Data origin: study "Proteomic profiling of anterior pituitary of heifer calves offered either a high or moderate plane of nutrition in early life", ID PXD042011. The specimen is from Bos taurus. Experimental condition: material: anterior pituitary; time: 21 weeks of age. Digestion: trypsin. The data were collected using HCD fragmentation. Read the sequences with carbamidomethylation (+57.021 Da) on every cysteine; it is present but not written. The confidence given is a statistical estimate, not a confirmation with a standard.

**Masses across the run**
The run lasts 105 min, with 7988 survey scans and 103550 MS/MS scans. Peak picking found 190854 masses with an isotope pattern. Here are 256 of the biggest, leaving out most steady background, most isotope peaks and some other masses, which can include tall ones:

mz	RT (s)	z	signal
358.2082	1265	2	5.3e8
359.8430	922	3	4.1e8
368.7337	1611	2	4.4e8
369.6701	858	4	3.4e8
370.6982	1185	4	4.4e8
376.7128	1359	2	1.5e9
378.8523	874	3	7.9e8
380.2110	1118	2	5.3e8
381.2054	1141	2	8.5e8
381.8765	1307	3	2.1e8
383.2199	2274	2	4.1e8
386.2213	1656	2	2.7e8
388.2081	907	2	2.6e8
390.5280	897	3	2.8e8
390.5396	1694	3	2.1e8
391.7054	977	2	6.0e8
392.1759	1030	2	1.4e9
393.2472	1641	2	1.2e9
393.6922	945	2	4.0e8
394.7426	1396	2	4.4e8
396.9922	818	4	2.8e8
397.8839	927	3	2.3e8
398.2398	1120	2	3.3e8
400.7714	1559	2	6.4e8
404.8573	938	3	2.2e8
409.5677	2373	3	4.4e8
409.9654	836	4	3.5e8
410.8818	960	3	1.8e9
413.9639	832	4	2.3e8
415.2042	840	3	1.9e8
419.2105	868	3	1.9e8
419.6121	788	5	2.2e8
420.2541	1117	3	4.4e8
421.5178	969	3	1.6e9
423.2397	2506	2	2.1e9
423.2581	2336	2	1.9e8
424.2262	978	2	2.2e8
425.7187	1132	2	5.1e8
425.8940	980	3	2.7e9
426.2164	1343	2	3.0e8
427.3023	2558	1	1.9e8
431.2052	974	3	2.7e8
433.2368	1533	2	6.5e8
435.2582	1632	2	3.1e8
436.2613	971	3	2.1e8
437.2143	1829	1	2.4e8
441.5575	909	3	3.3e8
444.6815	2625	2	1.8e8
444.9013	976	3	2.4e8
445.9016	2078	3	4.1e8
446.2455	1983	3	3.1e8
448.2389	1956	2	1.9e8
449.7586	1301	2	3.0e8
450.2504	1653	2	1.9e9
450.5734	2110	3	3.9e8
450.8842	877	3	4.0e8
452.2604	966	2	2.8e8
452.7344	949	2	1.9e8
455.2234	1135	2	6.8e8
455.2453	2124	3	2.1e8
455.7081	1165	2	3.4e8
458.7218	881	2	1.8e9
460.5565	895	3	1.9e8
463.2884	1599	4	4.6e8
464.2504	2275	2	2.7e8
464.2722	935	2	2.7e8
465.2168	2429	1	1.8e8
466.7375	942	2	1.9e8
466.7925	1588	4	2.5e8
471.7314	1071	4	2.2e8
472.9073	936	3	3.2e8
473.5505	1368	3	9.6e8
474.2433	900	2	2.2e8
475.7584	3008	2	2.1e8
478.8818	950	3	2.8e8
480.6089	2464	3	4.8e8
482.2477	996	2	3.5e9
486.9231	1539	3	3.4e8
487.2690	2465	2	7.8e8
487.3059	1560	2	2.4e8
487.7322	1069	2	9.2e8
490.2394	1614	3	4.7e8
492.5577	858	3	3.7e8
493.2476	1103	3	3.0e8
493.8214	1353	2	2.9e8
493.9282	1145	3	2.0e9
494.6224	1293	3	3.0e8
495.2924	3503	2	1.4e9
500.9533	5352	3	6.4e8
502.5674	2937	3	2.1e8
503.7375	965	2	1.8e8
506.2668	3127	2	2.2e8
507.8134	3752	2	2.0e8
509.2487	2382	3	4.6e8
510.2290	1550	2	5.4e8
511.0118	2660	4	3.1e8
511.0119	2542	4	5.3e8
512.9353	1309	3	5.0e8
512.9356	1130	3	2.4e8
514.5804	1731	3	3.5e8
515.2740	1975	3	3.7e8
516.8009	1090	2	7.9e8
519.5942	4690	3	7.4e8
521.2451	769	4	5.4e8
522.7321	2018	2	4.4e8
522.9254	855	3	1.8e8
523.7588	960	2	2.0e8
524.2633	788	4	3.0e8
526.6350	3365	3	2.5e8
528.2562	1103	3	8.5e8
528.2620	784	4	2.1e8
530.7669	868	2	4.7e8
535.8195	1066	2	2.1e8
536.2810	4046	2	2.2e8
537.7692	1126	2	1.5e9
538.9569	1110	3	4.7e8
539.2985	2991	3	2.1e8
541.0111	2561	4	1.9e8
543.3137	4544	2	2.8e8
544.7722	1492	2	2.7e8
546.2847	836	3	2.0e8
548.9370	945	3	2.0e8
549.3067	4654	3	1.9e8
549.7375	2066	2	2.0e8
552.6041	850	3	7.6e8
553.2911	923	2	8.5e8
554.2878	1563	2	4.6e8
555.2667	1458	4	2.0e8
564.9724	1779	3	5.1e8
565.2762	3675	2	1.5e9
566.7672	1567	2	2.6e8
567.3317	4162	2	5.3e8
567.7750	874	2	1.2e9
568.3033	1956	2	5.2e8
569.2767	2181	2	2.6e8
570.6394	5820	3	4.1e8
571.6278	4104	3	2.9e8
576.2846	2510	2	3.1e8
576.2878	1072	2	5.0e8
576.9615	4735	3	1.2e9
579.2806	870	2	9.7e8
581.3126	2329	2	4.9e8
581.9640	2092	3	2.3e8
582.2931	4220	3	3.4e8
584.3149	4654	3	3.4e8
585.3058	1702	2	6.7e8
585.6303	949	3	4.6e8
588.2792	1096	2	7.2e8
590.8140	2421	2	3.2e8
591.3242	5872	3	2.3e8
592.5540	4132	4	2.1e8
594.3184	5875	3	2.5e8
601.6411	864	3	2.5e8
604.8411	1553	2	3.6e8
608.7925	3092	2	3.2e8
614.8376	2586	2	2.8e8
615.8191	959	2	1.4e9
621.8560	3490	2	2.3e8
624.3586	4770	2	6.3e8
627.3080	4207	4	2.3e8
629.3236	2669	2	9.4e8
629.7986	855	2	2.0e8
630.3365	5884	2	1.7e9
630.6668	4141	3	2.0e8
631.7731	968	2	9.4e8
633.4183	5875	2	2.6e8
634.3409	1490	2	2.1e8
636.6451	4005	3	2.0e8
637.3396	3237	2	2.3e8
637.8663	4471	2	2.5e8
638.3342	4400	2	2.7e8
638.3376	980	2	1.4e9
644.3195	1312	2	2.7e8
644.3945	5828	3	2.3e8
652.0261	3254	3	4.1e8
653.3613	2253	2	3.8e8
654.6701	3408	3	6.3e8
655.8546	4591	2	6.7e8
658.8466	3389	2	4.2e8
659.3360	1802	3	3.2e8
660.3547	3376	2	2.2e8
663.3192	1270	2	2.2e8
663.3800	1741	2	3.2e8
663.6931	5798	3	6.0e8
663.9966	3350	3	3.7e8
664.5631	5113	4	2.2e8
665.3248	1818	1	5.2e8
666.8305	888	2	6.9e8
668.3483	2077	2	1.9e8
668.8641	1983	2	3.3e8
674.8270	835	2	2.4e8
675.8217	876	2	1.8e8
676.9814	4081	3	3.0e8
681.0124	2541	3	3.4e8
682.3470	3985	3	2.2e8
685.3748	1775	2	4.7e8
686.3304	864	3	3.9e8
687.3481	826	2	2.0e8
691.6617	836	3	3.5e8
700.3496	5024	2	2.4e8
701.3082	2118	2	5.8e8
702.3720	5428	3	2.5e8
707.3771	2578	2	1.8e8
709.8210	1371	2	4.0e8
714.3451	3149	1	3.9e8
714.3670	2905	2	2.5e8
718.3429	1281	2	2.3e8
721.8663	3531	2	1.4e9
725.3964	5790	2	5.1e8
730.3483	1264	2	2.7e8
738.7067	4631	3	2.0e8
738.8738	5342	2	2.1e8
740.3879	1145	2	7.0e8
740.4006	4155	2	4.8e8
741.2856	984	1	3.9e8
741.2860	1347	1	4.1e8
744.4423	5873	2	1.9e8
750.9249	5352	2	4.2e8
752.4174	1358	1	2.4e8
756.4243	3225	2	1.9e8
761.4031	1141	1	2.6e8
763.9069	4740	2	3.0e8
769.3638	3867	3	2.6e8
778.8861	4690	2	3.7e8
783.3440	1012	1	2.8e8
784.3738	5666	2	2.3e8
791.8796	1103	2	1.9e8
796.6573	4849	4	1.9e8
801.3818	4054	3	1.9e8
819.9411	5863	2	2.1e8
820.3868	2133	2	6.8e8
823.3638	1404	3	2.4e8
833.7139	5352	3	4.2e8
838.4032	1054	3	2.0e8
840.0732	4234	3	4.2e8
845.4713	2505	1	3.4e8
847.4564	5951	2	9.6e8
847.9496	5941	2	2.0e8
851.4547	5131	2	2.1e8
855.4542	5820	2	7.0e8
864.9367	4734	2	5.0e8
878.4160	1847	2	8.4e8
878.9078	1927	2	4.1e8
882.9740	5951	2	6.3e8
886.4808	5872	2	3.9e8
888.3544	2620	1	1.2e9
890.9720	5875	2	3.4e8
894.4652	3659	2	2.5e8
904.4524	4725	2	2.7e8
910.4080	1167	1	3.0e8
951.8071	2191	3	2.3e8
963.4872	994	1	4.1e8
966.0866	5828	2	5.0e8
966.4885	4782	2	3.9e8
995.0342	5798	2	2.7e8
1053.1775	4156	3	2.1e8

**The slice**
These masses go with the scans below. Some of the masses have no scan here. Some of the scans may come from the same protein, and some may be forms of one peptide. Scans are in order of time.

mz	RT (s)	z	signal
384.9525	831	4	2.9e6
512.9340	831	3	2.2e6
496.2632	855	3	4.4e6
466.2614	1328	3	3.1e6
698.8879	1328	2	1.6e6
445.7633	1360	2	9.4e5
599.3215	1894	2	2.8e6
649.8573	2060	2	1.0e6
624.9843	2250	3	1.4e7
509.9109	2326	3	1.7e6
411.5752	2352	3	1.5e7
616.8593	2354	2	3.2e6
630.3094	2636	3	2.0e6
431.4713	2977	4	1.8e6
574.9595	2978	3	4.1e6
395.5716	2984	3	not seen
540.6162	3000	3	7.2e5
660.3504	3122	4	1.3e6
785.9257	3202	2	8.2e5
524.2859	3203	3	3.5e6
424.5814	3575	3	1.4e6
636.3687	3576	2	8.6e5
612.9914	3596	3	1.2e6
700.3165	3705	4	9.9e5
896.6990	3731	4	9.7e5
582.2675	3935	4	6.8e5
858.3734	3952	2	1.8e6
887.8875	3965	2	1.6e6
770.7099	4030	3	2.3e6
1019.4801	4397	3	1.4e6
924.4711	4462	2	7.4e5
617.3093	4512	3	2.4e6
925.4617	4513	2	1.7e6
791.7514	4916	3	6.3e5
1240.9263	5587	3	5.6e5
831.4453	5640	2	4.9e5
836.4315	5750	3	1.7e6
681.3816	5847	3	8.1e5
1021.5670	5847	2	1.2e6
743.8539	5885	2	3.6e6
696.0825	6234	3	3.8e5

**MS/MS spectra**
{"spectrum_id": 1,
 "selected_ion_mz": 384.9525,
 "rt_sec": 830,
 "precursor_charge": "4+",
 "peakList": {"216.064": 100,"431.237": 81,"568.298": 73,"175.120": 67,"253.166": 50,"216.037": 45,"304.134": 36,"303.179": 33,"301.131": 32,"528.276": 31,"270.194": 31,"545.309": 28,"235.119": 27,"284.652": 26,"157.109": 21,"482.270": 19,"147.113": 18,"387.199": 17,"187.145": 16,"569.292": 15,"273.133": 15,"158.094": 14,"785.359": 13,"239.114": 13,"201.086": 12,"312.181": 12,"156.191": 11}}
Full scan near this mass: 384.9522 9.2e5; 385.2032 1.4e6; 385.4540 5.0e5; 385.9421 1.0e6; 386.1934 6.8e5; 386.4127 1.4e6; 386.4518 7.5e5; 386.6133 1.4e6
Fragment annotation: y3 431.237; y4 568.298; y1 175.120; b2-NH3 253.166; y2 303.179; b4 528.276; b2 270.194; y4 2+ 284.652; y1-H2O 157.109; y1-NH3 158.094; internal EA 201.086
Peptide: LREEQEALHQQR [almost certain]
Source protein: Golgi integral membrane protein 4 (GOLIM4, E1BAB5)

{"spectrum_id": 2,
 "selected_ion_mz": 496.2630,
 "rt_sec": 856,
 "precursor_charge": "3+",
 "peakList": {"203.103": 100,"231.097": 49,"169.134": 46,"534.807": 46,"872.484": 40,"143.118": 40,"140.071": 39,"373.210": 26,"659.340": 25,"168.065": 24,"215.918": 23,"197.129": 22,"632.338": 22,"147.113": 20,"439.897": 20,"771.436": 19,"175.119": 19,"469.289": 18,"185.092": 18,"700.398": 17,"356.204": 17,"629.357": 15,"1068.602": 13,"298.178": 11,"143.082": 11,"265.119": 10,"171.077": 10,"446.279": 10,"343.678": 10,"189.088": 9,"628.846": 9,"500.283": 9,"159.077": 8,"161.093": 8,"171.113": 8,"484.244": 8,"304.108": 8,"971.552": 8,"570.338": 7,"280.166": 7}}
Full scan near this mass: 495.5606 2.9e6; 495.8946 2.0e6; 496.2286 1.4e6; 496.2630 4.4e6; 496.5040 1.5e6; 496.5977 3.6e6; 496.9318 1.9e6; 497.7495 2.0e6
Fragment annotation: a2 203.103; b2 231.097; internal PV-CO 169.134; y10 2+ 534.807; y8 872.484; y3 373.210; internal PV 197.129; y1 147.113; y7 771.436; y6 700.398; y5 629.357; y10 1068.602; internal TPV 298.178; internal AA 143.082; internal ST-H2O 171.077; internal ST 189.088; y12 2+ 628.846; internal ST-CO 161.093; y4-NH3 484.244; y9 971.552; internal TPV-H2O 280.166
Peptide: TESTPVTAAKQPEK [almost certain]
Source protein: Coatomer subunit gamma-1 (COPG1, P53620)

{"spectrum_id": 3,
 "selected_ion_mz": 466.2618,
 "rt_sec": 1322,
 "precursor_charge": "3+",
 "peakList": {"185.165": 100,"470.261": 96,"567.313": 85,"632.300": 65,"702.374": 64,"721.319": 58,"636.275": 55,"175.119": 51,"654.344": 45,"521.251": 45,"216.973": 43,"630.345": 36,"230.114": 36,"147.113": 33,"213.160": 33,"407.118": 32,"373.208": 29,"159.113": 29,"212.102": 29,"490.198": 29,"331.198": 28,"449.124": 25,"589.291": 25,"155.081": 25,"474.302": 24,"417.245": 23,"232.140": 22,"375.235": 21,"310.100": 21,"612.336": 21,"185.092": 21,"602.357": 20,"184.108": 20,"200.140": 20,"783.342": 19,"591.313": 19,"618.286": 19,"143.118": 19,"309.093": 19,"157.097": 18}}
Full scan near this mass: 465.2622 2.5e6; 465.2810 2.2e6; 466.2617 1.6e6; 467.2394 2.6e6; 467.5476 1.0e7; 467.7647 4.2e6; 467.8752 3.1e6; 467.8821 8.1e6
Fragment annotation: y4 470.261; y5 567.313; y6 654.344; b6 630.345; y1 147.113; y3 373.208; b6-H2O 612.336; b2 200.140
Peptide: AKSETILSPPPEK [almost certain]
Source protein: Core histone macro-H2A (MACROH2A2, Q1LZ92)

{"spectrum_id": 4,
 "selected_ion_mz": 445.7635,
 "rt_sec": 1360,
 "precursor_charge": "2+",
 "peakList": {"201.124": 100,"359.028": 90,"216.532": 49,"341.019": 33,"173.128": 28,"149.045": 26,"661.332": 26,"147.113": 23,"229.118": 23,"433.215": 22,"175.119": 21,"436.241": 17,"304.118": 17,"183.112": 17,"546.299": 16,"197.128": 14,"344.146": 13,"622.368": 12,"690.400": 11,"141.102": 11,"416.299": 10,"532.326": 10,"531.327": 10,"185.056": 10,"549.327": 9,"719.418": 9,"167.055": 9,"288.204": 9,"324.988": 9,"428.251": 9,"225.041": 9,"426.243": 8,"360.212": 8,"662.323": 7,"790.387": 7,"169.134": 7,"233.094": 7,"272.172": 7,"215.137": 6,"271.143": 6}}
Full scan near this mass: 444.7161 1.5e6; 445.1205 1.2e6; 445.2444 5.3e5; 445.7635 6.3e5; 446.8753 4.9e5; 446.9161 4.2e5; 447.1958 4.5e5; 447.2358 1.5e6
Fragment annotation: a2 201.124; y1 147.113; b2 229.118; y4 436.241; y5 549.327
Peptide: EVLLTTSK [highly likely]
Source protein: Diacylglycerol kinase (DGKZ, A0AAA9SCA8)

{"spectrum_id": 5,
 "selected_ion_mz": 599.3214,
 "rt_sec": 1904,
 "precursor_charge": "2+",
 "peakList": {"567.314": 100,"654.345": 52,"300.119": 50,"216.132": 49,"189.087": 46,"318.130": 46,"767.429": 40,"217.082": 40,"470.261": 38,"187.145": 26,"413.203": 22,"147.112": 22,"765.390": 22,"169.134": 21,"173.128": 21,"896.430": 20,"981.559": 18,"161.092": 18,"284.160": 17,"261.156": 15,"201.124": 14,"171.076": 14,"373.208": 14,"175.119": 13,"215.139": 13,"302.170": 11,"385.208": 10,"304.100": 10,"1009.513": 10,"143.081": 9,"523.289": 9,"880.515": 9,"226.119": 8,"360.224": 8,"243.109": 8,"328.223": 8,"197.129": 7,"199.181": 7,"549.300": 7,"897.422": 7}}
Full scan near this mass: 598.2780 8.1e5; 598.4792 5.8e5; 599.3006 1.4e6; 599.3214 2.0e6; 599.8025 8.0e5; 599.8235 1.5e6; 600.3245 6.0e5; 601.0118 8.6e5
Compared with scan 3, this peptide measures about 199.14 Da lighter. The peaks in common include scan 3's y1, y3, y4, y5 and y6.
Fragment annotation: y5 567.314; y6 654.345; b3-H2O 300.119; a2 189.087; b3 318.130; y7 767.429; b2 217.082; y4 470.261; internal TI-CO 187.145; b4-H2O 413.203; y1 147.112; internal LS-CO 173.128; y9 981.559; y5 2+ 284.160; internal LS 201.124; y3 373.208; internal TI 215.139; y8 880.515; internal TIL 328.223; internal TI-H2O 197.129; y5-H2O 549.300
Peptide: SETILSPPPEK [almost certain]
Source protein: Core histone macro-H2A (MACROH2A2, Q1LZ92)

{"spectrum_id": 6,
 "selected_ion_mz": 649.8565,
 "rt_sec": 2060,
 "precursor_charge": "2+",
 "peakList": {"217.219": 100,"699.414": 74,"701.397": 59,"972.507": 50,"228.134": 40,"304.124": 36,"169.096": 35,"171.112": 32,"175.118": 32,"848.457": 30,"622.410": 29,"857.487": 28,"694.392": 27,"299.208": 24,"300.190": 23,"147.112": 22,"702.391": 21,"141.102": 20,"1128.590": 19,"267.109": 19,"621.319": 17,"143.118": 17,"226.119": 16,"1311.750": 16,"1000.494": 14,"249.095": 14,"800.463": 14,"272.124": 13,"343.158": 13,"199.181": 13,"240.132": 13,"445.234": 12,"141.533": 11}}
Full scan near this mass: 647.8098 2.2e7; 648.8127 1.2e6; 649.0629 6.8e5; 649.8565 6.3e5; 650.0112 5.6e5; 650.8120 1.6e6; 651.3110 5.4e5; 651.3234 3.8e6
Fragment annotation: y7 699.414; y10 972.507; b3 228.134; b2 171.112; y1 175.118; y9 857.487; y12 1128.590; a2 143.118; y8 800.463; internal GVD 272.124; internal AGVD 343.158
Peptide: VAGVDGTPASAVVR [almost certain]
Source protein: Collagen alpha-1(VII) chain (COL7A1, A0AAA9TK71)

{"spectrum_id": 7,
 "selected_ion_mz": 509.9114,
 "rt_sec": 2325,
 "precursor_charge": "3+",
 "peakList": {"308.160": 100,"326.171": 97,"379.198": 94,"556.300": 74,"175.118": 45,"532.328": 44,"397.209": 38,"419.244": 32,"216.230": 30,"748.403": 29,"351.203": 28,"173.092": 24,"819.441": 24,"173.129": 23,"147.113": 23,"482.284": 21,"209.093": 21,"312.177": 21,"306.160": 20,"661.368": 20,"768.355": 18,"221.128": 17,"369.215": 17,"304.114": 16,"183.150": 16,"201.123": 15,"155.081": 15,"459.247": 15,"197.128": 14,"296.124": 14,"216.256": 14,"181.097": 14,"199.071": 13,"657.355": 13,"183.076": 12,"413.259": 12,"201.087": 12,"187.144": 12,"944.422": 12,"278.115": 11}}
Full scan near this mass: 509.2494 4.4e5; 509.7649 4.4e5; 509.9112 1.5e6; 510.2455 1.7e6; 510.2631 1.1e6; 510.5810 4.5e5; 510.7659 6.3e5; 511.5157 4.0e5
Fragment annotation: y4 556.300; y1 175.118; b2-NH3 209.093; y2 312.177; b8-H2O 768.355; y3 459.247; b3-NH3 296.124; y8 944.422
Peptide: QPSASLSDADPFHR [highly likely]
Source protein: EMD protein (EMD, Q3SX08)

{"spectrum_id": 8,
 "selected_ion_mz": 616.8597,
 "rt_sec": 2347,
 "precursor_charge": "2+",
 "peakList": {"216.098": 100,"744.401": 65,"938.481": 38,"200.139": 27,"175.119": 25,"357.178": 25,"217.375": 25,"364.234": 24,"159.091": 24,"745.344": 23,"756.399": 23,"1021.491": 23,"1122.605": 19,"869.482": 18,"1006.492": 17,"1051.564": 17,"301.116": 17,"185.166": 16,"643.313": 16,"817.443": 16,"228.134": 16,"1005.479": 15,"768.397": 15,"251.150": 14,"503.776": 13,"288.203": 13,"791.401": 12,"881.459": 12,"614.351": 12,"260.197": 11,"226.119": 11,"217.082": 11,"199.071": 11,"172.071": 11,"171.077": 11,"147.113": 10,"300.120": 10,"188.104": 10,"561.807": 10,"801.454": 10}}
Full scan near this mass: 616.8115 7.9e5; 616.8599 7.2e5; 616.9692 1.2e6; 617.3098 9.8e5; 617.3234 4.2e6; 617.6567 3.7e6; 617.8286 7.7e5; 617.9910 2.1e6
Fragment annotation: y1 175.119; b3 364.234; y7 756.399; y8 869.482; y6 643.313; y9 2+ 503.776
Peptide: ILHLLGQEGPR [almost certain]
Source protein: Coatomer subunit gamma-1 (COPG1, P53620)

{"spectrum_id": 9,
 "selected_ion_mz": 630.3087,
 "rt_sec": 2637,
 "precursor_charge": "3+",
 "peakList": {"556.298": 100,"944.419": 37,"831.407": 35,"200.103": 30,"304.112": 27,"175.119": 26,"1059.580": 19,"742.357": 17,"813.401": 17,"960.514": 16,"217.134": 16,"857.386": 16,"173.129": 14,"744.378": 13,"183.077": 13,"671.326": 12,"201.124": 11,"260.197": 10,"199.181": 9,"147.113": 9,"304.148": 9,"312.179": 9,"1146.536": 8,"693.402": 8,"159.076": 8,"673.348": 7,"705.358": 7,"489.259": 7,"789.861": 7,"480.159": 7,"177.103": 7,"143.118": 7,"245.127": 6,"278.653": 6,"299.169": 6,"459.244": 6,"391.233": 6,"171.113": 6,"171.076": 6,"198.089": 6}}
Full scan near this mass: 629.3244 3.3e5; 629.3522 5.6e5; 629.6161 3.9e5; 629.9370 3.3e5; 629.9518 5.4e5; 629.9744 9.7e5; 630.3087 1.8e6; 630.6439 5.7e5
Fragment annotation: y4 556.298; y8 944.419; b8 831.407; y1 175.119; y6 742.357; b8-H2O 813.401; internal PF-CO 217.134; y7 857.386; internal SL-CO 173.129; b7 744.378; y5 671.326; internal SL 201.124; y2 312.179; b11 1146.536; internal SA 159.076; b6 673.348; b4 489.259; a2 177.103; internal PF 245.127; y4 2+ 278.653; y3 459.244
Peptide: GFRQPSASLSDADPFHR selected as M+1 [almost certain]
Source protein: EMD protein (EMD, Q3SX08)

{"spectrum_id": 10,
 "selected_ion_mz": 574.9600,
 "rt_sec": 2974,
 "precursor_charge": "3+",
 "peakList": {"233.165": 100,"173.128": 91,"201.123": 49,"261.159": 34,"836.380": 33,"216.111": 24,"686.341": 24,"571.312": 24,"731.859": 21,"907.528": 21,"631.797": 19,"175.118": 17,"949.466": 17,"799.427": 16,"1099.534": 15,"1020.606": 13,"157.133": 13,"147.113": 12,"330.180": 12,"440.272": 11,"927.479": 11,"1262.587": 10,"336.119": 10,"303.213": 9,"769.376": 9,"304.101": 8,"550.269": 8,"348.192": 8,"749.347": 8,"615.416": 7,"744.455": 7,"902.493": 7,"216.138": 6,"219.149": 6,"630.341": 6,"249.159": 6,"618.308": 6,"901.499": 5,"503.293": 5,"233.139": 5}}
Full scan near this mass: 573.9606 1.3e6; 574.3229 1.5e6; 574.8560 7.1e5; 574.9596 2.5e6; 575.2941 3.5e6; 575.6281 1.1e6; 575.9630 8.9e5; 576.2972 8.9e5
Fragment annotation: a2 233.165; internal LS-CO 173.128; internal LS 201.123; b2 261.159; y5 686.341; y4 571.312; y12 2+ 731.859; y10 2+ 631.797; y6 799.427; y9 1099.534; y1 147.113; b3-H2O 330.180; y3 440.272; y7 927.479; y10 1262.587; internal YGD 336.119; y2 303.213; y9 2+ 550.269; b3 348.192
Peptide: FLSLYGDQIDMHRK [almost certain]
Source protein: Isochorismatase domain-containing protein 1 (ISOC1, A6QLY4)

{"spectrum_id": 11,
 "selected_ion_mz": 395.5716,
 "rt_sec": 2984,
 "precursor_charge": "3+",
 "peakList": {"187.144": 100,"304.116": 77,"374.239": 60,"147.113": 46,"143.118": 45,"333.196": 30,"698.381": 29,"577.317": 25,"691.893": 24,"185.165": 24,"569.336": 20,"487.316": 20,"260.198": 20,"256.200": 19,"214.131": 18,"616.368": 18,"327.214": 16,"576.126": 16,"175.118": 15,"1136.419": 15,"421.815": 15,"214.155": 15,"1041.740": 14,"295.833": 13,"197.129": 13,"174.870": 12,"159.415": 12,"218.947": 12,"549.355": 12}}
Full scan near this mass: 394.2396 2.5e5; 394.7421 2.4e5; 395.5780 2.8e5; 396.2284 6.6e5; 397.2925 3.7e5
Fragment annotation: y4 374.239; y1 147.113; b6 698.381; b5 569.336; y5 487.316; y2 260.198; b2 214.131; y6 616.368; b3 327.214
Peptide: GRLLEELGGIK [almost certain]
Source protein: Delta-1-pyrroline-5-carboxylate dehydrogenase, mitochondrial (ALDH4A1, A7YWE4)

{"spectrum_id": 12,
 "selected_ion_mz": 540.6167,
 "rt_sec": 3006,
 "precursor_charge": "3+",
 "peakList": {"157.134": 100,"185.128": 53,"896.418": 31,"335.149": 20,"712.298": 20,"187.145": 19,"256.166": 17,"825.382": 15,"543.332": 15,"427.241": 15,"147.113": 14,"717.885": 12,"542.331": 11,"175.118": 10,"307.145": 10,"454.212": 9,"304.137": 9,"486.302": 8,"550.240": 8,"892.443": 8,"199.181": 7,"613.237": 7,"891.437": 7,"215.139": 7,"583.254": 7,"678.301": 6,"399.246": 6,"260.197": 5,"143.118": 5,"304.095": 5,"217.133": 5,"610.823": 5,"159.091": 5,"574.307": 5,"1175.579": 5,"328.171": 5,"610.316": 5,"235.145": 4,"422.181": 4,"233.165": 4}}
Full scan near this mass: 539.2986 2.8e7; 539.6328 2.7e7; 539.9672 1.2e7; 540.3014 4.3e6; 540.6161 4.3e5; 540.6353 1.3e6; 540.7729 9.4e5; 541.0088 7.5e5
Fragment annotation: y2 335.149; y1 175.118; y4 550.240; a2 199.181; y5 678.301; y3 422.181
Peptide: LLDRLPSFQQSCR [highly likely]
Source protein: Conserved oligomeric Golgi complex subunit 8 (COG8, F1N5R4)
Probable second peptide in the scan: ALAIEEFCK (2+, m/z 540.77): y1 147.113; b2 185.128; b3 256.166; y2 307.145; y3 454.212; y4 583.254; y5 712.298; y6 825.382; y7 896.418

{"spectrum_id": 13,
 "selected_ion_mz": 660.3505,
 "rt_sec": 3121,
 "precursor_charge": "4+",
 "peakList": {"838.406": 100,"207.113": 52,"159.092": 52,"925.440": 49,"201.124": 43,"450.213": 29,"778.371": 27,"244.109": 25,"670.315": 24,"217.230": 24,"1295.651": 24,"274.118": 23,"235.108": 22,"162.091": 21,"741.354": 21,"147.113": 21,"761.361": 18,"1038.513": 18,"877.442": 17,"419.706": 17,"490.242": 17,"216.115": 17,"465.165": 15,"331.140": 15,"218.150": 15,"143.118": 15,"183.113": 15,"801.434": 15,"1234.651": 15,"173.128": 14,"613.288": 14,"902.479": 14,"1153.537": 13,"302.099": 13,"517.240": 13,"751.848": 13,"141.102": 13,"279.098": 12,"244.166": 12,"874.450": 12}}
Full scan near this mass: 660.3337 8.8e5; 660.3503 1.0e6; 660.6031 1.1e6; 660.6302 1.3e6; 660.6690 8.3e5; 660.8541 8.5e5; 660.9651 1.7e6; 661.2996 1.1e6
Fragment annotation: y12 1295.651; y1 147.113; b7 801.434; b8 902.479
Peptide: KVEITTETISLQPDSGVVESSYKK [about even]
Source protein: GPI-anchor transamidase (PIGK, Q3MHZ7), if the peptide is right
Probable second peptide in the scan: FSGWYDADLSPAGHEEAK (3+, m/z 660.63): y2 218.150; b2 235.108; y6 670.315; y7 741.354; y8 838.406; y9 925.440

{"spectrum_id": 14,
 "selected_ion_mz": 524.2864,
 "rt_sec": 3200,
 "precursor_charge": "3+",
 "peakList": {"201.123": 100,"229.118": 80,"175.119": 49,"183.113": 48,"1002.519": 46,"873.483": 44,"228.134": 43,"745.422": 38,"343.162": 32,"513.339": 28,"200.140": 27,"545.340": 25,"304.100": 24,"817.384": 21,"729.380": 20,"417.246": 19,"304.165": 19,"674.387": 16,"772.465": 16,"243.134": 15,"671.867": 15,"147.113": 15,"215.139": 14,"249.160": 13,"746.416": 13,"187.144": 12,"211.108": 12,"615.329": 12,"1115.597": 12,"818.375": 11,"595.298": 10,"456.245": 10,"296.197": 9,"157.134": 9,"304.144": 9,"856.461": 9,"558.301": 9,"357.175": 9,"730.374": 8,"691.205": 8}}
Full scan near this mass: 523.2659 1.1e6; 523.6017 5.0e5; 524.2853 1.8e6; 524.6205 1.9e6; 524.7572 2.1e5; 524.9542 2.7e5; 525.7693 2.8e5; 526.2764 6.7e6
Fragment annotation: a2 201.123; b2 229.118; y1 175.119; y8 1002.519; y7 873.483; internal LN 228.134; y6 745.422; internal DLN 343.162; internal LN-CO 200.140; y4 545.340; y12 2+ 729.380; y3 417.246; y2 304.165; y5 674.387; internal LE 243.134; y11 2+ 671.867; internal LE-CO 215.139; b2-H2O 211.108; y10 2+ 615.329; y9 1115.597; b4 456.245; y7-NH3 856.461; y9 2+ 558.301; internal NLE 357.175
Peptide: IDLNLEQAEKLER [almost certain]
Source protein: Family with sequence similarity 98 member B (FAM98B, A0AAA9T5P2)

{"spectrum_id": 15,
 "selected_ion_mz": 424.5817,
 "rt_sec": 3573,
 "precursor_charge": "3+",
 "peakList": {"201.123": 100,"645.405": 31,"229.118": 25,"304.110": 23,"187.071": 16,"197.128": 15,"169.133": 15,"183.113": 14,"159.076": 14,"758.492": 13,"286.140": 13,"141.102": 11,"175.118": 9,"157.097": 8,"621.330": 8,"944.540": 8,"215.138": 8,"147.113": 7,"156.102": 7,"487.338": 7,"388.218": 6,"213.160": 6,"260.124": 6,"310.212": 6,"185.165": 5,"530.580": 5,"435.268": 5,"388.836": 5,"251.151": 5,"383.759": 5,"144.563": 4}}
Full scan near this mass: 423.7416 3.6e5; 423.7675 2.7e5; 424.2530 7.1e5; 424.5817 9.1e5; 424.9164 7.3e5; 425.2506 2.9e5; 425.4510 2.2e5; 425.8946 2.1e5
Fragment annotation: a2 201.123; y6 645.405; b2 229.118; internal GE 187.071; internal GT 159.076; y7 758.492; internal VGE 286.140; internal VG 157.097; y9 944.540; y1 147.113; y4 487.338; internal LV 213.160; internal LV-CO 185.165; y8-H2O 2+ 435.268
Peptide: DLVGELGTAIRK [almost certain]
Source protein: Tissue alpha-L-fucosidase (FUCA1, Q2KIM0)

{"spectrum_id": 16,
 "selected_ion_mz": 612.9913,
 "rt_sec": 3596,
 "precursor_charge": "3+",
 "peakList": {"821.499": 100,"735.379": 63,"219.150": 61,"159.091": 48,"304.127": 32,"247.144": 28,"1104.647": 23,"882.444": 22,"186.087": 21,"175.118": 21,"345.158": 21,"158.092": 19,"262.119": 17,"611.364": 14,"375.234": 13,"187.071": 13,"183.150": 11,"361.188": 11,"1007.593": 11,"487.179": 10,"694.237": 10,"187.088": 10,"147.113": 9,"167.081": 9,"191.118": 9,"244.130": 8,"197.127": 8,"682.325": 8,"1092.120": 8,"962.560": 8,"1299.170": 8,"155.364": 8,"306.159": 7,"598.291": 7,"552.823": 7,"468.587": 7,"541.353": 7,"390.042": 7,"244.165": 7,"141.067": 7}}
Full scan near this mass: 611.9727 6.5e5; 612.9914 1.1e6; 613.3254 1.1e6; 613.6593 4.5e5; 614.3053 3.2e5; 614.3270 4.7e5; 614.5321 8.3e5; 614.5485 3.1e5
Fragment annotation: y7 821.499; a2 219.150; b2 247.144; y10 1104.647; internal NA 186.087; y1 175.118; y1-NH3 158.092; internal FN 262.119; y5 611.364; y3 375.234; internal GE 187.071; b3 361.188; y9 1007.593; internal VP 197.127; b13 2+ 682.325; y10 2+ 552.823
Peptide: VFNAGEDPSVPLHVLSR [almost certain]
Source protein: Protein phosphatase 1 regulatory subunit (PPP1R3D, A0AAA9T330)

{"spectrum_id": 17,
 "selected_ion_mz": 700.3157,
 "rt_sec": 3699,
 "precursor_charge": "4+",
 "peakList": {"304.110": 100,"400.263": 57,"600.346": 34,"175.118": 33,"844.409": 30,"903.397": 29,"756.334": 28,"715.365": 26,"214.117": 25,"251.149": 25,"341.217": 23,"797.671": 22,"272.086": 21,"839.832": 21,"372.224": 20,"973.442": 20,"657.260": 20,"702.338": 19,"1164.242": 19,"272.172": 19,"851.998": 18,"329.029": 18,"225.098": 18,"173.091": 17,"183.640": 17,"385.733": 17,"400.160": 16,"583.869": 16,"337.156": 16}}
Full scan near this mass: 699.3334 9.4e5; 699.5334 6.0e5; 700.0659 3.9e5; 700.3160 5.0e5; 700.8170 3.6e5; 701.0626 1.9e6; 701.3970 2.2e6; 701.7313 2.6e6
Fragment annotation: y3 400.263; y5 600.346; y7 844.409; b7 903.397; b6 756.334; y6 715.365; y8 973.442; b5 657.260; b3 400.160
Peptide: DFHQEVFLGKDMDDFEEDAEPRK selected as M+1 [highly likely]
Source protein: 45 kDa calcium-binding protein (SDF4, Q3ZBZ1)

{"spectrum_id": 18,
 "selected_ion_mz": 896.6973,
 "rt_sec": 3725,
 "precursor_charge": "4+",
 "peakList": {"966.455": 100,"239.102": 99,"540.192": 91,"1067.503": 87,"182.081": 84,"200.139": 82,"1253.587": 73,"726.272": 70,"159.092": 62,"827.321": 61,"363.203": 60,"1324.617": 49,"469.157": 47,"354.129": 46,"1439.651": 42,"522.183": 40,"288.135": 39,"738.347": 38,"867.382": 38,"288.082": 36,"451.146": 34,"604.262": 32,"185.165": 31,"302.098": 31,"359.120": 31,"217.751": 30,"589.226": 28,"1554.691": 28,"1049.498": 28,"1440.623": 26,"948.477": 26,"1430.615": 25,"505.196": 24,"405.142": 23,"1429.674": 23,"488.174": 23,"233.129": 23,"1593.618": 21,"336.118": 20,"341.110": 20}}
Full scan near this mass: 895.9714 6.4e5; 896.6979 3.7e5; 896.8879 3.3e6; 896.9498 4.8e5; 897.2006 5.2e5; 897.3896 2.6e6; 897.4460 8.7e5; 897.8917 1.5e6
Fragment annotation: immonium W 159.092; a2 185.165; b13 1429.674
Peptide: IVQTYHVNMAGTNPYTTITPQEINGKWDHVR [about even]
Source protein: Alpha-actinin-1 (ACTN1, Q3B7N2), if the peptide is right
Probable second peptide in the scan: AKYPDYEVTWADDGY (2+, m/z 896.89): y1 182.081; b2 200.139; y2 239.102; y3 354.129; b3 363.203; y4 469.157; y5 540.192; y6 726.272; b6 738.347; y7 827.321; b7 867.382; b8 966.455; b9 1067.503; b10 1253.587; b11 1324.617; b12 1439.651

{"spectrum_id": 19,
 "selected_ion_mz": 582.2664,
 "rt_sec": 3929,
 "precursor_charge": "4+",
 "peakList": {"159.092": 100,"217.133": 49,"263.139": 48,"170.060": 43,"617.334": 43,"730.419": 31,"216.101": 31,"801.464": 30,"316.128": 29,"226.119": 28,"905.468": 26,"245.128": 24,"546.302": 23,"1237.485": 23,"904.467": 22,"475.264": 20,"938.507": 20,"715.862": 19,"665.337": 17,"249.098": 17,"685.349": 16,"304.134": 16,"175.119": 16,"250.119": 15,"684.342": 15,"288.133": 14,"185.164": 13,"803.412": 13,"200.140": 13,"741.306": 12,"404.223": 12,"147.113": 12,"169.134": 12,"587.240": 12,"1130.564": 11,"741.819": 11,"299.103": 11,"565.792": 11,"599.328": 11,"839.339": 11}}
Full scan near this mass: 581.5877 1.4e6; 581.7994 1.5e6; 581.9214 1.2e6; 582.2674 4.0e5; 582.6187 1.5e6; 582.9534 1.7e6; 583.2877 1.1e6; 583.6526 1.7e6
Fragment annotation: immonium W 159.092; y1 147.113; b7 839.339
Peptide: HHEGYTNWPSPVSWNWNSK [about even]
Source protein: Tissue alpha-L-fucosidase (FUCA1, Q2KIM0), if the peptide is right
Probable second peptide in the scan: QHVVYGPWNLPQTGFSHLSR (4+, m/z 581.55): y1 175.119; y5 599.328; b6 684.342; y7 803.412; y8 904.467

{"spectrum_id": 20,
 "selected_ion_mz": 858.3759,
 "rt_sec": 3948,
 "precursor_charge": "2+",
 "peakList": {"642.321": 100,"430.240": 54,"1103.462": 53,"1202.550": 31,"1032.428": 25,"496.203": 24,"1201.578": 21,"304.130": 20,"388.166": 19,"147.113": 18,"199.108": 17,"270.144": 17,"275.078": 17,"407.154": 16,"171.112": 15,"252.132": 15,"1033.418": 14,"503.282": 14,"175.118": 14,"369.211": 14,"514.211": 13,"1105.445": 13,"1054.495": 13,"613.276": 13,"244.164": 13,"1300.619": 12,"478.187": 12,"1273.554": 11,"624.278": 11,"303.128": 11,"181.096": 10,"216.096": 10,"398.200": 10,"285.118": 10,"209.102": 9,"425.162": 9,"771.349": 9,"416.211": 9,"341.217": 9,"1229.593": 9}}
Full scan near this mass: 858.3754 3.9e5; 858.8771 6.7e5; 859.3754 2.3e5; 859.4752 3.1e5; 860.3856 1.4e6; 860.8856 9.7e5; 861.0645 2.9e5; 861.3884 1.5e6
Fragment annotation: y9 1103.462; y10 1202.550; y8 1032.428; b5-H2O 496.203; y1 147.113; internal PTA 270.144; internal PTA-H2O 252.132; internal PTAV 369.211; b5 514.211; b6 613.276; y11 1273.554; y5 624.278; b4-H2O 425.162; y6 771.349
Peptide: EDPTAVACTFSCVMK [almost certain]
Source protein: Coatomer subunit gamma-1 (COPG1, P53620)

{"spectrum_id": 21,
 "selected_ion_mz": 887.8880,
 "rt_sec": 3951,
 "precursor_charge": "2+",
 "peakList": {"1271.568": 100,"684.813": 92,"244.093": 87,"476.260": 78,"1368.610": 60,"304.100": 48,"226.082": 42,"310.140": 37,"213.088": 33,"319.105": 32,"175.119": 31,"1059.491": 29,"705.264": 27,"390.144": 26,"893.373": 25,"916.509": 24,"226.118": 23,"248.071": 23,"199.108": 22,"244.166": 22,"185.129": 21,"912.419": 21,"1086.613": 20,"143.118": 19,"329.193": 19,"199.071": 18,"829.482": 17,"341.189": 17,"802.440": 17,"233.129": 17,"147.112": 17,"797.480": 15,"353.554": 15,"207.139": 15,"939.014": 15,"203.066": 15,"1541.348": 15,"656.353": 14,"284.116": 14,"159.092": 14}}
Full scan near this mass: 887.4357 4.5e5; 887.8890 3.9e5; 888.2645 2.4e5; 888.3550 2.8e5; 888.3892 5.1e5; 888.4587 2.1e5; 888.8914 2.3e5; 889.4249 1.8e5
Fragment annotation: y11 1271.568; y12 2+ 684.813; b2 244.093; y4 476.260; y12 1368.610; b2-H2O 226.082; internal PPD 310.140; internal PD 213.088; y1 175.119; y9 1059.491; y8 912.419; y3 329.193
Peptide: ENYPPDFSYADFGPR [almost certain]
Source protein: Tissue alpha-L-fucosidase (FUCA1, Q2KIM0)

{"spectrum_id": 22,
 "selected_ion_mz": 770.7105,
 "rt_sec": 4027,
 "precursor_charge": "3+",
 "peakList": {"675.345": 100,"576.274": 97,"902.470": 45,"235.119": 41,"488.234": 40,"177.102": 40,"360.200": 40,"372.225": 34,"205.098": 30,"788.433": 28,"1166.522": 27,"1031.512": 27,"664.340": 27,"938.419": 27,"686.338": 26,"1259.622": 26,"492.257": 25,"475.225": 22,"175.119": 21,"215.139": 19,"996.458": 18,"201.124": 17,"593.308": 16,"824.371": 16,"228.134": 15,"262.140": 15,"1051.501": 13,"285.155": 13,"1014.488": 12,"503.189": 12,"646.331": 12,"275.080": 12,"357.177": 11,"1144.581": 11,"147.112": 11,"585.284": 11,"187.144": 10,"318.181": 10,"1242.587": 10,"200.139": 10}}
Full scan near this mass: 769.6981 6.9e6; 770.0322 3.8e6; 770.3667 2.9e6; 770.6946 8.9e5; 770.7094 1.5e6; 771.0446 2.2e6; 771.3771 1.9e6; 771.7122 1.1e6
Fragment annotation: y6 675.345; y5 576.274; y8 902.470; b2 235.119; y3 360.200; y7 788.433; b11 1166.522; y9 1031.512; b7 664.340; b9 938.419; y11 1259.622; b5 492.257; y4 475.225; y1 175.119; internal VT 201.124; b6 593.308; b8 824.371; internal NL 228.134; b10 1051.501; y9-NH3 1014.488; internal CNLD 503.189; b7-H2O 646.331; internal CN 275.080; internal LEN 357.177; y11-NH3 1242.587; internal NL-CO 200.139
Peptide: HPSAVTACNLDLENLVTDANR [almost certain]
Source protein: Coatomer subunit gamma-1 (COPG1, P53620)

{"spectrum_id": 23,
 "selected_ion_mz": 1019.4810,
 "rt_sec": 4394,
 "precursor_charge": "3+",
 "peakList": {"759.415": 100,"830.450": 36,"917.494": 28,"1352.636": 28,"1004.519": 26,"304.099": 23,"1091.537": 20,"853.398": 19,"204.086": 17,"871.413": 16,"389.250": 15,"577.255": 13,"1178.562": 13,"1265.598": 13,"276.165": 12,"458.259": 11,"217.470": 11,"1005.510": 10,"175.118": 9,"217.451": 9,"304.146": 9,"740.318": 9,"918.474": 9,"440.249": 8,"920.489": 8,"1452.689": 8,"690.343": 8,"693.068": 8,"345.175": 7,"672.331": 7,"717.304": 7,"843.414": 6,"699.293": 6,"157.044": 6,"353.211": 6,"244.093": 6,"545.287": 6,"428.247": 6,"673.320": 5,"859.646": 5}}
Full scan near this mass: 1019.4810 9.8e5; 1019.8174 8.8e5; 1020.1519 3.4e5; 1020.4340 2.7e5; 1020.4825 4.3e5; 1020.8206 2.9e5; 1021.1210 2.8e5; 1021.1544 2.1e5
Fragment annotation: y6 759.415; y7 830.450; y8 917.494; y13 1352.636; y9 1004.519; y10 1091.537; b8-H2O 853.398; b8 871.413; y3 389.250; y11 1178.562; y12 1265.598; y2 276.165; b5 458.259; y1 175.118; b5-H2O 440.249; b7-H2O 690.343; b4 345.175; b6 545.287
Peptide: SSLGLSYYPTSSSTSSVSSSSSSAPSWLTR [almost certain]
Source protein: EMD protein (EMD, Q3SX08)

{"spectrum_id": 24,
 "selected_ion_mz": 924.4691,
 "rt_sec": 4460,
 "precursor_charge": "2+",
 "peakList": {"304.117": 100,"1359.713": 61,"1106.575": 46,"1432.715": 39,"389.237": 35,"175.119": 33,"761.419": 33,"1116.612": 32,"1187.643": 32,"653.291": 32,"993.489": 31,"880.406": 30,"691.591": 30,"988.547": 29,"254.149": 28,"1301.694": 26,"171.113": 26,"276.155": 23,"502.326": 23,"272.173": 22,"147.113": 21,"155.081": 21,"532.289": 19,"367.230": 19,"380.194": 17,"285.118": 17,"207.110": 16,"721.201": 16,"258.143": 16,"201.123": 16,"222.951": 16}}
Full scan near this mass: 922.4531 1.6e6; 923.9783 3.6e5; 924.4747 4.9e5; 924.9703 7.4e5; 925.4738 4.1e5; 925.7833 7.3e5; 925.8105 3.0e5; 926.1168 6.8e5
Fragment annotation: y12 1432.715; y3 389.237; y6 761.419; y9 1116.612; y10 1187.643; y8 988.547; y11 1301.694; b2 171.113; y2 276.155; y4 502.326; y1 147.113; b3 258.143
Peptide: LGSSAMNAQNIQMLLEK [almost certain]
Source protein: E3 ubiquitin-protein ligase (UBR1, E1BIW0)

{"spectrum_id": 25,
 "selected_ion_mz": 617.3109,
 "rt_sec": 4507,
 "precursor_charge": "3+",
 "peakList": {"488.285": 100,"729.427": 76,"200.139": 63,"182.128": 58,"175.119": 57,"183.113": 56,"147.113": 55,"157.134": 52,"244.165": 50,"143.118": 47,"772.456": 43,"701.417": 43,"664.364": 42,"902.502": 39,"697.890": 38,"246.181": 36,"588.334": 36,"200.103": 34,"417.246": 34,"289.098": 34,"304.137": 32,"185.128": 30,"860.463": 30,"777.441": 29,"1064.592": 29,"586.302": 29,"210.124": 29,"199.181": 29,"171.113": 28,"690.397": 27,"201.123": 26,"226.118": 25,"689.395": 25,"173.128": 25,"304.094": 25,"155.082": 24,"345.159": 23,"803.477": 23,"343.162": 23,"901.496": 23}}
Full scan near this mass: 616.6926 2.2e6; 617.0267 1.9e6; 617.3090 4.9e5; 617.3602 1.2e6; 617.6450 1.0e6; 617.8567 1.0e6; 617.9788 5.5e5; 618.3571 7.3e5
Fragment annotation: y4 488.285; y6 729.427; y1 175.119; a2 157.134; y3 417.246; b2 185.128; y7 860.463; b5 586.302; b3 345.159
Peptide: ALCQITDSTMLQAIER [almost certain]
Source protein: Coatomer subunit gamma-1 (COPG1, P53620)
Probable second peptide in the scan: QVVKPPGLQEAINDLVK (3+, m/z 616.69): y1 147.113; y2 246.181; y5 588.334; y6 701.417; y7 772.456; y8 901.496

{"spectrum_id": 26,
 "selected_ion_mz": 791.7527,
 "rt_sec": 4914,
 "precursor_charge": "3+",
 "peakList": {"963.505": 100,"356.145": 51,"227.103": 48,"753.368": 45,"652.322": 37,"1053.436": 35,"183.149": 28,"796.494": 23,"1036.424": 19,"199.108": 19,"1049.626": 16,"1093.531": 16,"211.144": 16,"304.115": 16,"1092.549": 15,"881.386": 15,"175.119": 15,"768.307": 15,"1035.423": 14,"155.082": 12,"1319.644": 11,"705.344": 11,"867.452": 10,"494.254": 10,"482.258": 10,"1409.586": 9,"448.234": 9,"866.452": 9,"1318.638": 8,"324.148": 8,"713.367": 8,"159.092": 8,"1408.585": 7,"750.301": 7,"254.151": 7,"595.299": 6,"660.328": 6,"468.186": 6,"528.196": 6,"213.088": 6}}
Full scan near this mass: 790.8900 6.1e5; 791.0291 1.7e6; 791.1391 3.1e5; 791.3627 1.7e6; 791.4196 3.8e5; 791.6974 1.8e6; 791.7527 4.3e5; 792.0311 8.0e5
Fragment annotation: y8 796.494; y11 1049.626; b7 705.344; b4 494.254; b2 324.148; immonium W 159.092
Peptide: HWVAPGGPFSADTPGVPSPIAALK selected as M+1 [about even]
Source protein: Interferon regulatory factor 2 binding protein 1 (IRF2BP1, A0AAA9SD49), if the peptide is right

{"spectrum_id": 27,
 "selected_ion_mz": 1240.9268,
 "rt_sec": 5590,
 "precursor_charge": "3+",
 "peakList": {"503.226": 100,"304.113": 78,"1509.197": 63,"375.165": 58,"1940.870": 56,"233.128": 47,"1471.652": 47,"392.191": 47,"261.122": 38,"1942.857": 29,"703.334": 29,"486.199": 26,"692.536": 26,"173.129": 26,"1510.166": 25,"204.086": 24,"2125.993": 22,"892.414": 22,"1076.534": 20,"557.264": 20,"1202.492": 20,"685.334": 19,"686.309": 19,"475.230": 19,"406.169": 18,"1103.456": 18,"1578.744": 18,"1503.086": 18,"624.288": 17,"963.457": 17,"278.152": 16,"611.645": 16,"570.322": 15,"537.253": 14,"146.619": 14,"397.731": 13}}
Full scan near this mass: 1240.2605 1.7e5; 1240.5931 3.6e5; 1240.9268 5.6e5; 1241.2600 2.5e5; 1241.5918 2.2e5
Fragment annotation: internal PYN 375.165; y17 1940.870; y13 1471.652; y2-NH3 261.122; b6 703.334; a2 173.129; b5-H2O 557.264; b6-H2O 685.334; b6-NH3 686.309; internal YNQ 406.169; y9 1103.456; y5 624.288; y2 278.152; y4 537.253
Peptide: SLPYNQPGTCYTLVALPKEDPTAVACTFSCVMK selected as M+2 [about even]
Source protein: Coatomer subunit gamma-1 (COPG1, P53620), if the peptide is right

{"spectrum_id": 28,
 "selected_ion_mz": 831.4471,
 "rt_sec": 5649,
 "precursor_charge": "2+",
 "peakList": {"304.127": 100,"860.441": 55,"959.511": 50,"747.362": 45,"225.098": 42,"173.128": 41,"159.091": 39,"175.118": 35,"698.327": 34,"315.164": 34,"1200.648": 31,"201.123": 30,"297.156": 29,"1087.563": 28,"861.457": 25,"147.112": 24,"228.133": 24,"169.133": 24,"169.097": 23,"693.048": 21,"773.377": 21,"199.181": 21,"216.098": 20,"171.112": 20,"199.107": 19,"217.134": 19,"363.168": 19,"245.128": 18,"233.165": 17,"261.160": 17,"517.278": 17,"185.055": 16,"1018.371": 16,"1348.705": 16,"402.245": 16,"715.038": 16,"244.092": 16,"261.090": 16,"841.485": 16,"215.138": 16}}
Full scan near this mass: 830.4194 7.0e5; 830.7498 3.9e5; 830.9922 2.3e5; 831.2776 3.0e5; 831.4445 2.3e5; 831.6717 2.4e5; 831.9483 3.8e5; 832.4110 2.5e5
Fragment annotation: y7 860.441; y8 959.511; y6 747.362; y1 175.118; b3 315.164; y10 1200.648; b3-H2O 297.156; y9 1087.563; b2-H2O 169.097; y4 517.278; y3 402.245
Peptide: VSQFLQVLETDLNR [almost certain]
Source protein: Conserved oligomeric Golgi complex subunit 8 (COG8, F1N5R4)

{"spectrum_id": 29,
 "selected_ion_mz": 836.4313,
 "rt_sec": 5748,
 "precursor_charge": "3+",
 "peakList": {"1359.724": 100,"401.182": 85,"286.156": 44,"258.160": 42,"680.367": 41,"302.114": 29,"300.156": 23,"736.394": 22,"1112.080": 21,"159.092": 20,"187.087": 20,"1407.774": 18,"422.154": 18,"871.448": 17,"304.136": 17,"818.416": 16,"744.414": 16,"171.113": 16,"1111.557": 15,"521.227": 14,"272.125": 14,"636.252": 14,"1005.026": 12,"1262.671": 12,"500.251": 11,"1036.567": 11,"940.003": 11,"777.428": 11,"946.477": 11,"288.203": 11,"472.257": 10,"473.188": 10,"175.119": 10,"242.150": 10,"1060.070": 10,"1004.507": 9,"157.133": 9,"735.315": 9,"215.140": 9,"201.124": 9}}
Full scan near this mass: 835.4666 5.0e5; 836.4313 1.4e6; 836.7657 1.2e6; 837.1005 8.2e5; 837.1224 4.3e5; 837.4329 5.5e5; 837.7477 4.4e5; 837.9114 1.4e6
Fragment annotation: y13 1359.724; b3 401.182; b2 286.156; a2 258.160; y13 2+ 680.367; internal WD 302.114; immonium W 159.092; internal EEY 422.154; y14 2+ 744.414; y20 2+ 1111.557; internal VEEY 521.227; y12 1262.671; b4 500.251; y10 1036.567; y17 2+ 940.003; a4 472.257; internal DVEE 473.188; y1 175.119; internal IT 215.140; internal SI 201.124
Peptide: VWDVEEYVKPPEGGSVFSIITR [highly likely]
Source protein: P2X purinoceptor (P2RX2, E1BIH1)

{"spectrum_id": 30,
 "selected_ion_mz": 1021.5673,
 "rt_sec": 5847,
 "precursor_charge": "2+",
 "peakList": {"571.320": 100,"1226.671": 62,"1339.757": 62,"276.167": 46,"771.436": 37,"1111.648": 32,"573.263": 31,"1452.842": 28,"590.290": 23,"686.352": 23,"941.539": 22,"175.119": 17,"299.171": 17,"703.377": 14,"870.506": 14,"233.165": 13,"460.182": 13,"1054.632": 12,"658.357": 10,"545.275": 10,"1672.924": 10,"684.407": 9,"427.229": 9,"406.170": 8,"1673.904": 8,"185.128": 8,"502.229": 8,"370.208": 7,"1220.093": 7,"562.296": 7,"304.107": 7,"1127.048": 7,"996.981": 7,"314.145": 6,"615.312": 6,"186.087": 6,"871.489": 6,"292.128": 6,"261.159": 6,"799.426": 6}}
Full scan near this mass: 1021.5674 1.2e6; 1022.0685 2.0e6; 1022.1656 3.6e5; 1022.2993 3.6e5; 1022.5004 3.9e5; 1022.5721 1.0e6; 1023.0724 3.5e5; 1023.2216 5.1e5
Fragment annotation: y5 571.320; y12 1226.671; y13 1339.757; y7 771.436; y11 1111.648; b6-NH3 573.263; y14 1452.842; b6 590.290; b7-NH3 686.352; y9 941.539; y1 175.119; b3 299.171; b7 703.377; y8 870.506; y10 1054.632; y16 1672.924; y6 684.407; b5 427.229; internal NAGY 406.170; b2 185.128; b4 370.208; a6 562.296; internal NA 186.087; internal AGY 292.128
Peptide: ALNAGYILN[+0.9840]GLAVSIPGLER [almost certain]
Source protein: Coatomer subunit gamma-1 (COPG1, P53620)

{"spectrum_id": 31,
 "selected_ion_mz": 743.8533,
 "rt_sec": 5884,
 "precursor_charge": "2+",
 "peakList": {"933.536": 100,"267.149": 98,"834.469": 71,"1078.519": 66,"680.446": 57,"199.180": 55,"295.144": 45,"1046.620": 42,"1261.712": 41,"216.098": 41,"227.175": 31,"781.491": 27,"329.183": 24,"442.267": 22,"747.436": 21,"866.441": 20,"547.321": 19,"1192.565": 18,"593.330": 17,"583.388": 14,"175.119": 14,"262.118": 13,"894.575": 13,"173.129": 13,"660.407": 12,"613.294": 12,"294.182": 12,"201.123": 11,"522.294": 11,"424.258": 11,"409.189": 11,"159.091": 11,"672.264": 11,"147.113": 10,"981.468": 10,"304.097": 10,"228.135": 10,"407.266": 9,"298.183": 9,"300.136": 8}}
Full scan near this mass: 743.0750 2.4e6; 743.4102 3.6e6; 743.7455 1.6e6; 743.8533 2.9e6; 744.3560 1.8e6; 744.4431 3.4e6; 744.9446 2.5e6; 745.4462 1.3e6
Fragment annotation: a2 267.149; y9 1078.519; b2 295.144; y7 866.441; y10 1192.565; y5 593.330; y2 294.182; y4 522.294; b3 409.189; immonium W 159.091; internal PDSWAD 672.264; y1 147.113; y8 981.468; y3 407.266
Peptide: FFNPDSWADLFK [almost certain]
Source protein: Tissue alpha-L-fucosidase (FUCA1, Q2KIM0)

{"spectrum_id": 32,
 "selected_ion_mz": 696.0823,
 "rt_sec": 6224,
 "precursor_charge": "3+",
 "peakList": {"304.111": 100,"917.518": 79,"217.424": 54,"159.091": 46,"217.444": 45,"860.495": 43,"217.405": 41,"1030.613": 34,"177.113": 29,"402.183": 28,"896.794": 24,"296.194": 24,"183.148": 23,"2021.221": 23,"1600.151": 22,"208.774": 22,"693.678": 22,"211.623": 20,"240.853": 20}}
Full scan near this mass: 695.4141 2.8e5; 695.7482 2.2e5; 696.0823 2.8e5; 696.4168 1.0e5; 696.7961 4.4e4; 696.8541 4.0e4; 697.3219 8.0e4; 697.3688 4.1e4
Fragment annotation: none made
Peptide: unidentified

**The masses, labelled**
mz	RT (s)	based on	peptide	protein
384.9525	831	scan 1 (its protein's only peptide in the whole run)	LREEQEALHQQR	GOLIM4 (rests on one peptide)
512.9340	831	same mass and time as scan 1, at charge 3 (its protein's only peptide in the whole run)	LREEQEALHQQR	GOLIM4 (rests on one peptide)
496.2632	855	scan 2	TESTPVTAAKQPEK	COPG1
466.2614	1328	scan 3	AKSETILSPPPEK	MACROH2A2
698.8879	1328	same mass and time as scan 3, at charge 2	AKSETILSPPPEK	MACROH2A2
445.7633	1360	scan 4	EVLLTTSK	DGKZ
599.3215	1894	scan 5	SETILSPPPEK	MACROH2A2
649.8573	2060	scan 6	VAGVDGTPASAVVR	COL7A1
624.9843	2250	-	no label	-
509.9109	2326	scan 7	QPSASLSDADPFHR	EMD
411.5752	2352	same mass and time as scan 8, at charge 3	ILHLLGQEGPR	COPG1
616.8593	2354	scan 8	ILHLLGQEGPR	COPG1
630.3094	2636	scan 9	GFRQPSASLSDADPFHR selected as M+1	EMD
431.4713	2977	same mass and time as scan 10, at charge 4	FLSLYGDQIDMHRK	ISOC1
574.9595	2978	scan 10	FLSLYGDQIDMHRK	ISOC1
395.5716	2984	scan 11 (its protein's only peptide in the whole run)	GRLLEELGGIK	ALDH4A1 (rests on one peptide)
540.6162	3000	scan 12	LLDRLPSFQQSCR	COG8
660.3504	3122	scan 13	KVEITTETISLQPDSGVVESSYKK (uncertain)	PIGK, if the peptide is right
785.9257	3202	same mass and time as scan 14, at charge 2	IDLNLEQAEKLER	FAM98B
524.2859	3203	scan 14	IDLNLEQAEKLER	FAM98B
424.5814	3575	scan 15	DLVGELGTAIRK	FUCA1
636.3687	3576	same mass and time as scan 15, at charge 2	DLVGELGTAIRK	FUCA1
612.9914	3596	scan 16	VFNAGEDPSVPLHVLSR	PPP1R3D
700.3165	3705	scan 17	DFHQEVFLGKDMDDFEEDAEPRK selected as M+1	SDF4
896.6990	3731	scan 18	IVQTYHVNMAGTNPYTTITPQEINGKWDHVR (uncertain)	ACTN1, if the peptide is right
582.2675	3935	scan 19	HHEGYTNWPSPVSWNWNSK (uncertain)	FUCA1, if the peptide is right
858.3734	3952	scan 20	EDPTAVACTFSCVMK	COPG1
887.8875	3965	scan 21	ENYPPDFSYADFGPR	FUCA1
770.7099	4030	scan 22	HPSAVTACNLDLENLVTDANR	COPG1
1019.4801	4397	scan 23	SSLGLSYYPTSSSTSSVSSSSSSAPSWLTR	EMD
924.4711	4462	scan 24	LGSSAMNAQNIQMLLEK	UBR1
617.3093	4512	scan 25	ALCQITDSTMLQAIER	COPG1
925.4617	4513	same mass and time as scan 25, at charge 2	ALCQITDSTMLQAIER	COPG1
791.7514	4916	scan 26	HWVAPGGPFSADTPGVPSPIAALK selected as M+1 (uncertain)	IRF2BP1, if the peptide is right
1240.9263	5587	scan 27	SLPYNQPGTCYTLVALPKEDPTAVACTFSCVMK selected as M+2 (uncertain)	COPG1, if the peptide is right
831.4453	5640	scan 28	VSQFLQVLETDLNR	COG8
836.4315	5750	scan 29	VWDVEEYVKPPEGGSVFSIITR	P2RX2
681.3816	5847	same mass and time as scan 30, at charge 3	ALNAGYILN[+0.9840]GLAVSIPGLER	COPG1
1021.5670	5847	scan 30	ALNAGYILN[+0.9840]GLAVSIPGLER	COPG1
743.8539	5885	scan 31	FFNPDSWADLFK	FUCA1
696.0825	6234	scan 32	no label	-

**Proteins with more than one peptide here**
- Scans 2, 8, 20, 22, 25 and 30: 6 peptides of Coatomer subunit gamma-1 (COPG1, P53620). These scans cover residues 127-142, 318-338, 455-465, 541-560, 591-604 and 715-729 of its 874 residues. Scan 27 may belong here too.
- Scans 3 and 5: 2 peptides of Core histone macro-H2A (MACROH2A2, Q1LZ92). These scans cover residues 122-134 of its 372 residues.
- Scans 7, 9 and 23: 3 peptides of EMD protein (EMD, Q3SX08). These scans cover residues 117-133 and 176-205 of its 261 residues.
- Scans 12 and 28: 2 peptides of Conserved oligomeric Golgi complex subunit 8 (COG8, F1N5R4). These scans cover residues 120-132 and 329-342 of its 626 residues.
- Scans 15, 21 and 31: 3 peptides of Tissue alpha-L-fucosidase (FUCA1, Q2KIM0). These scans cover residues 98-112, 117-128 and 166-177 of its 468 residues. Scan 19 may belong here too.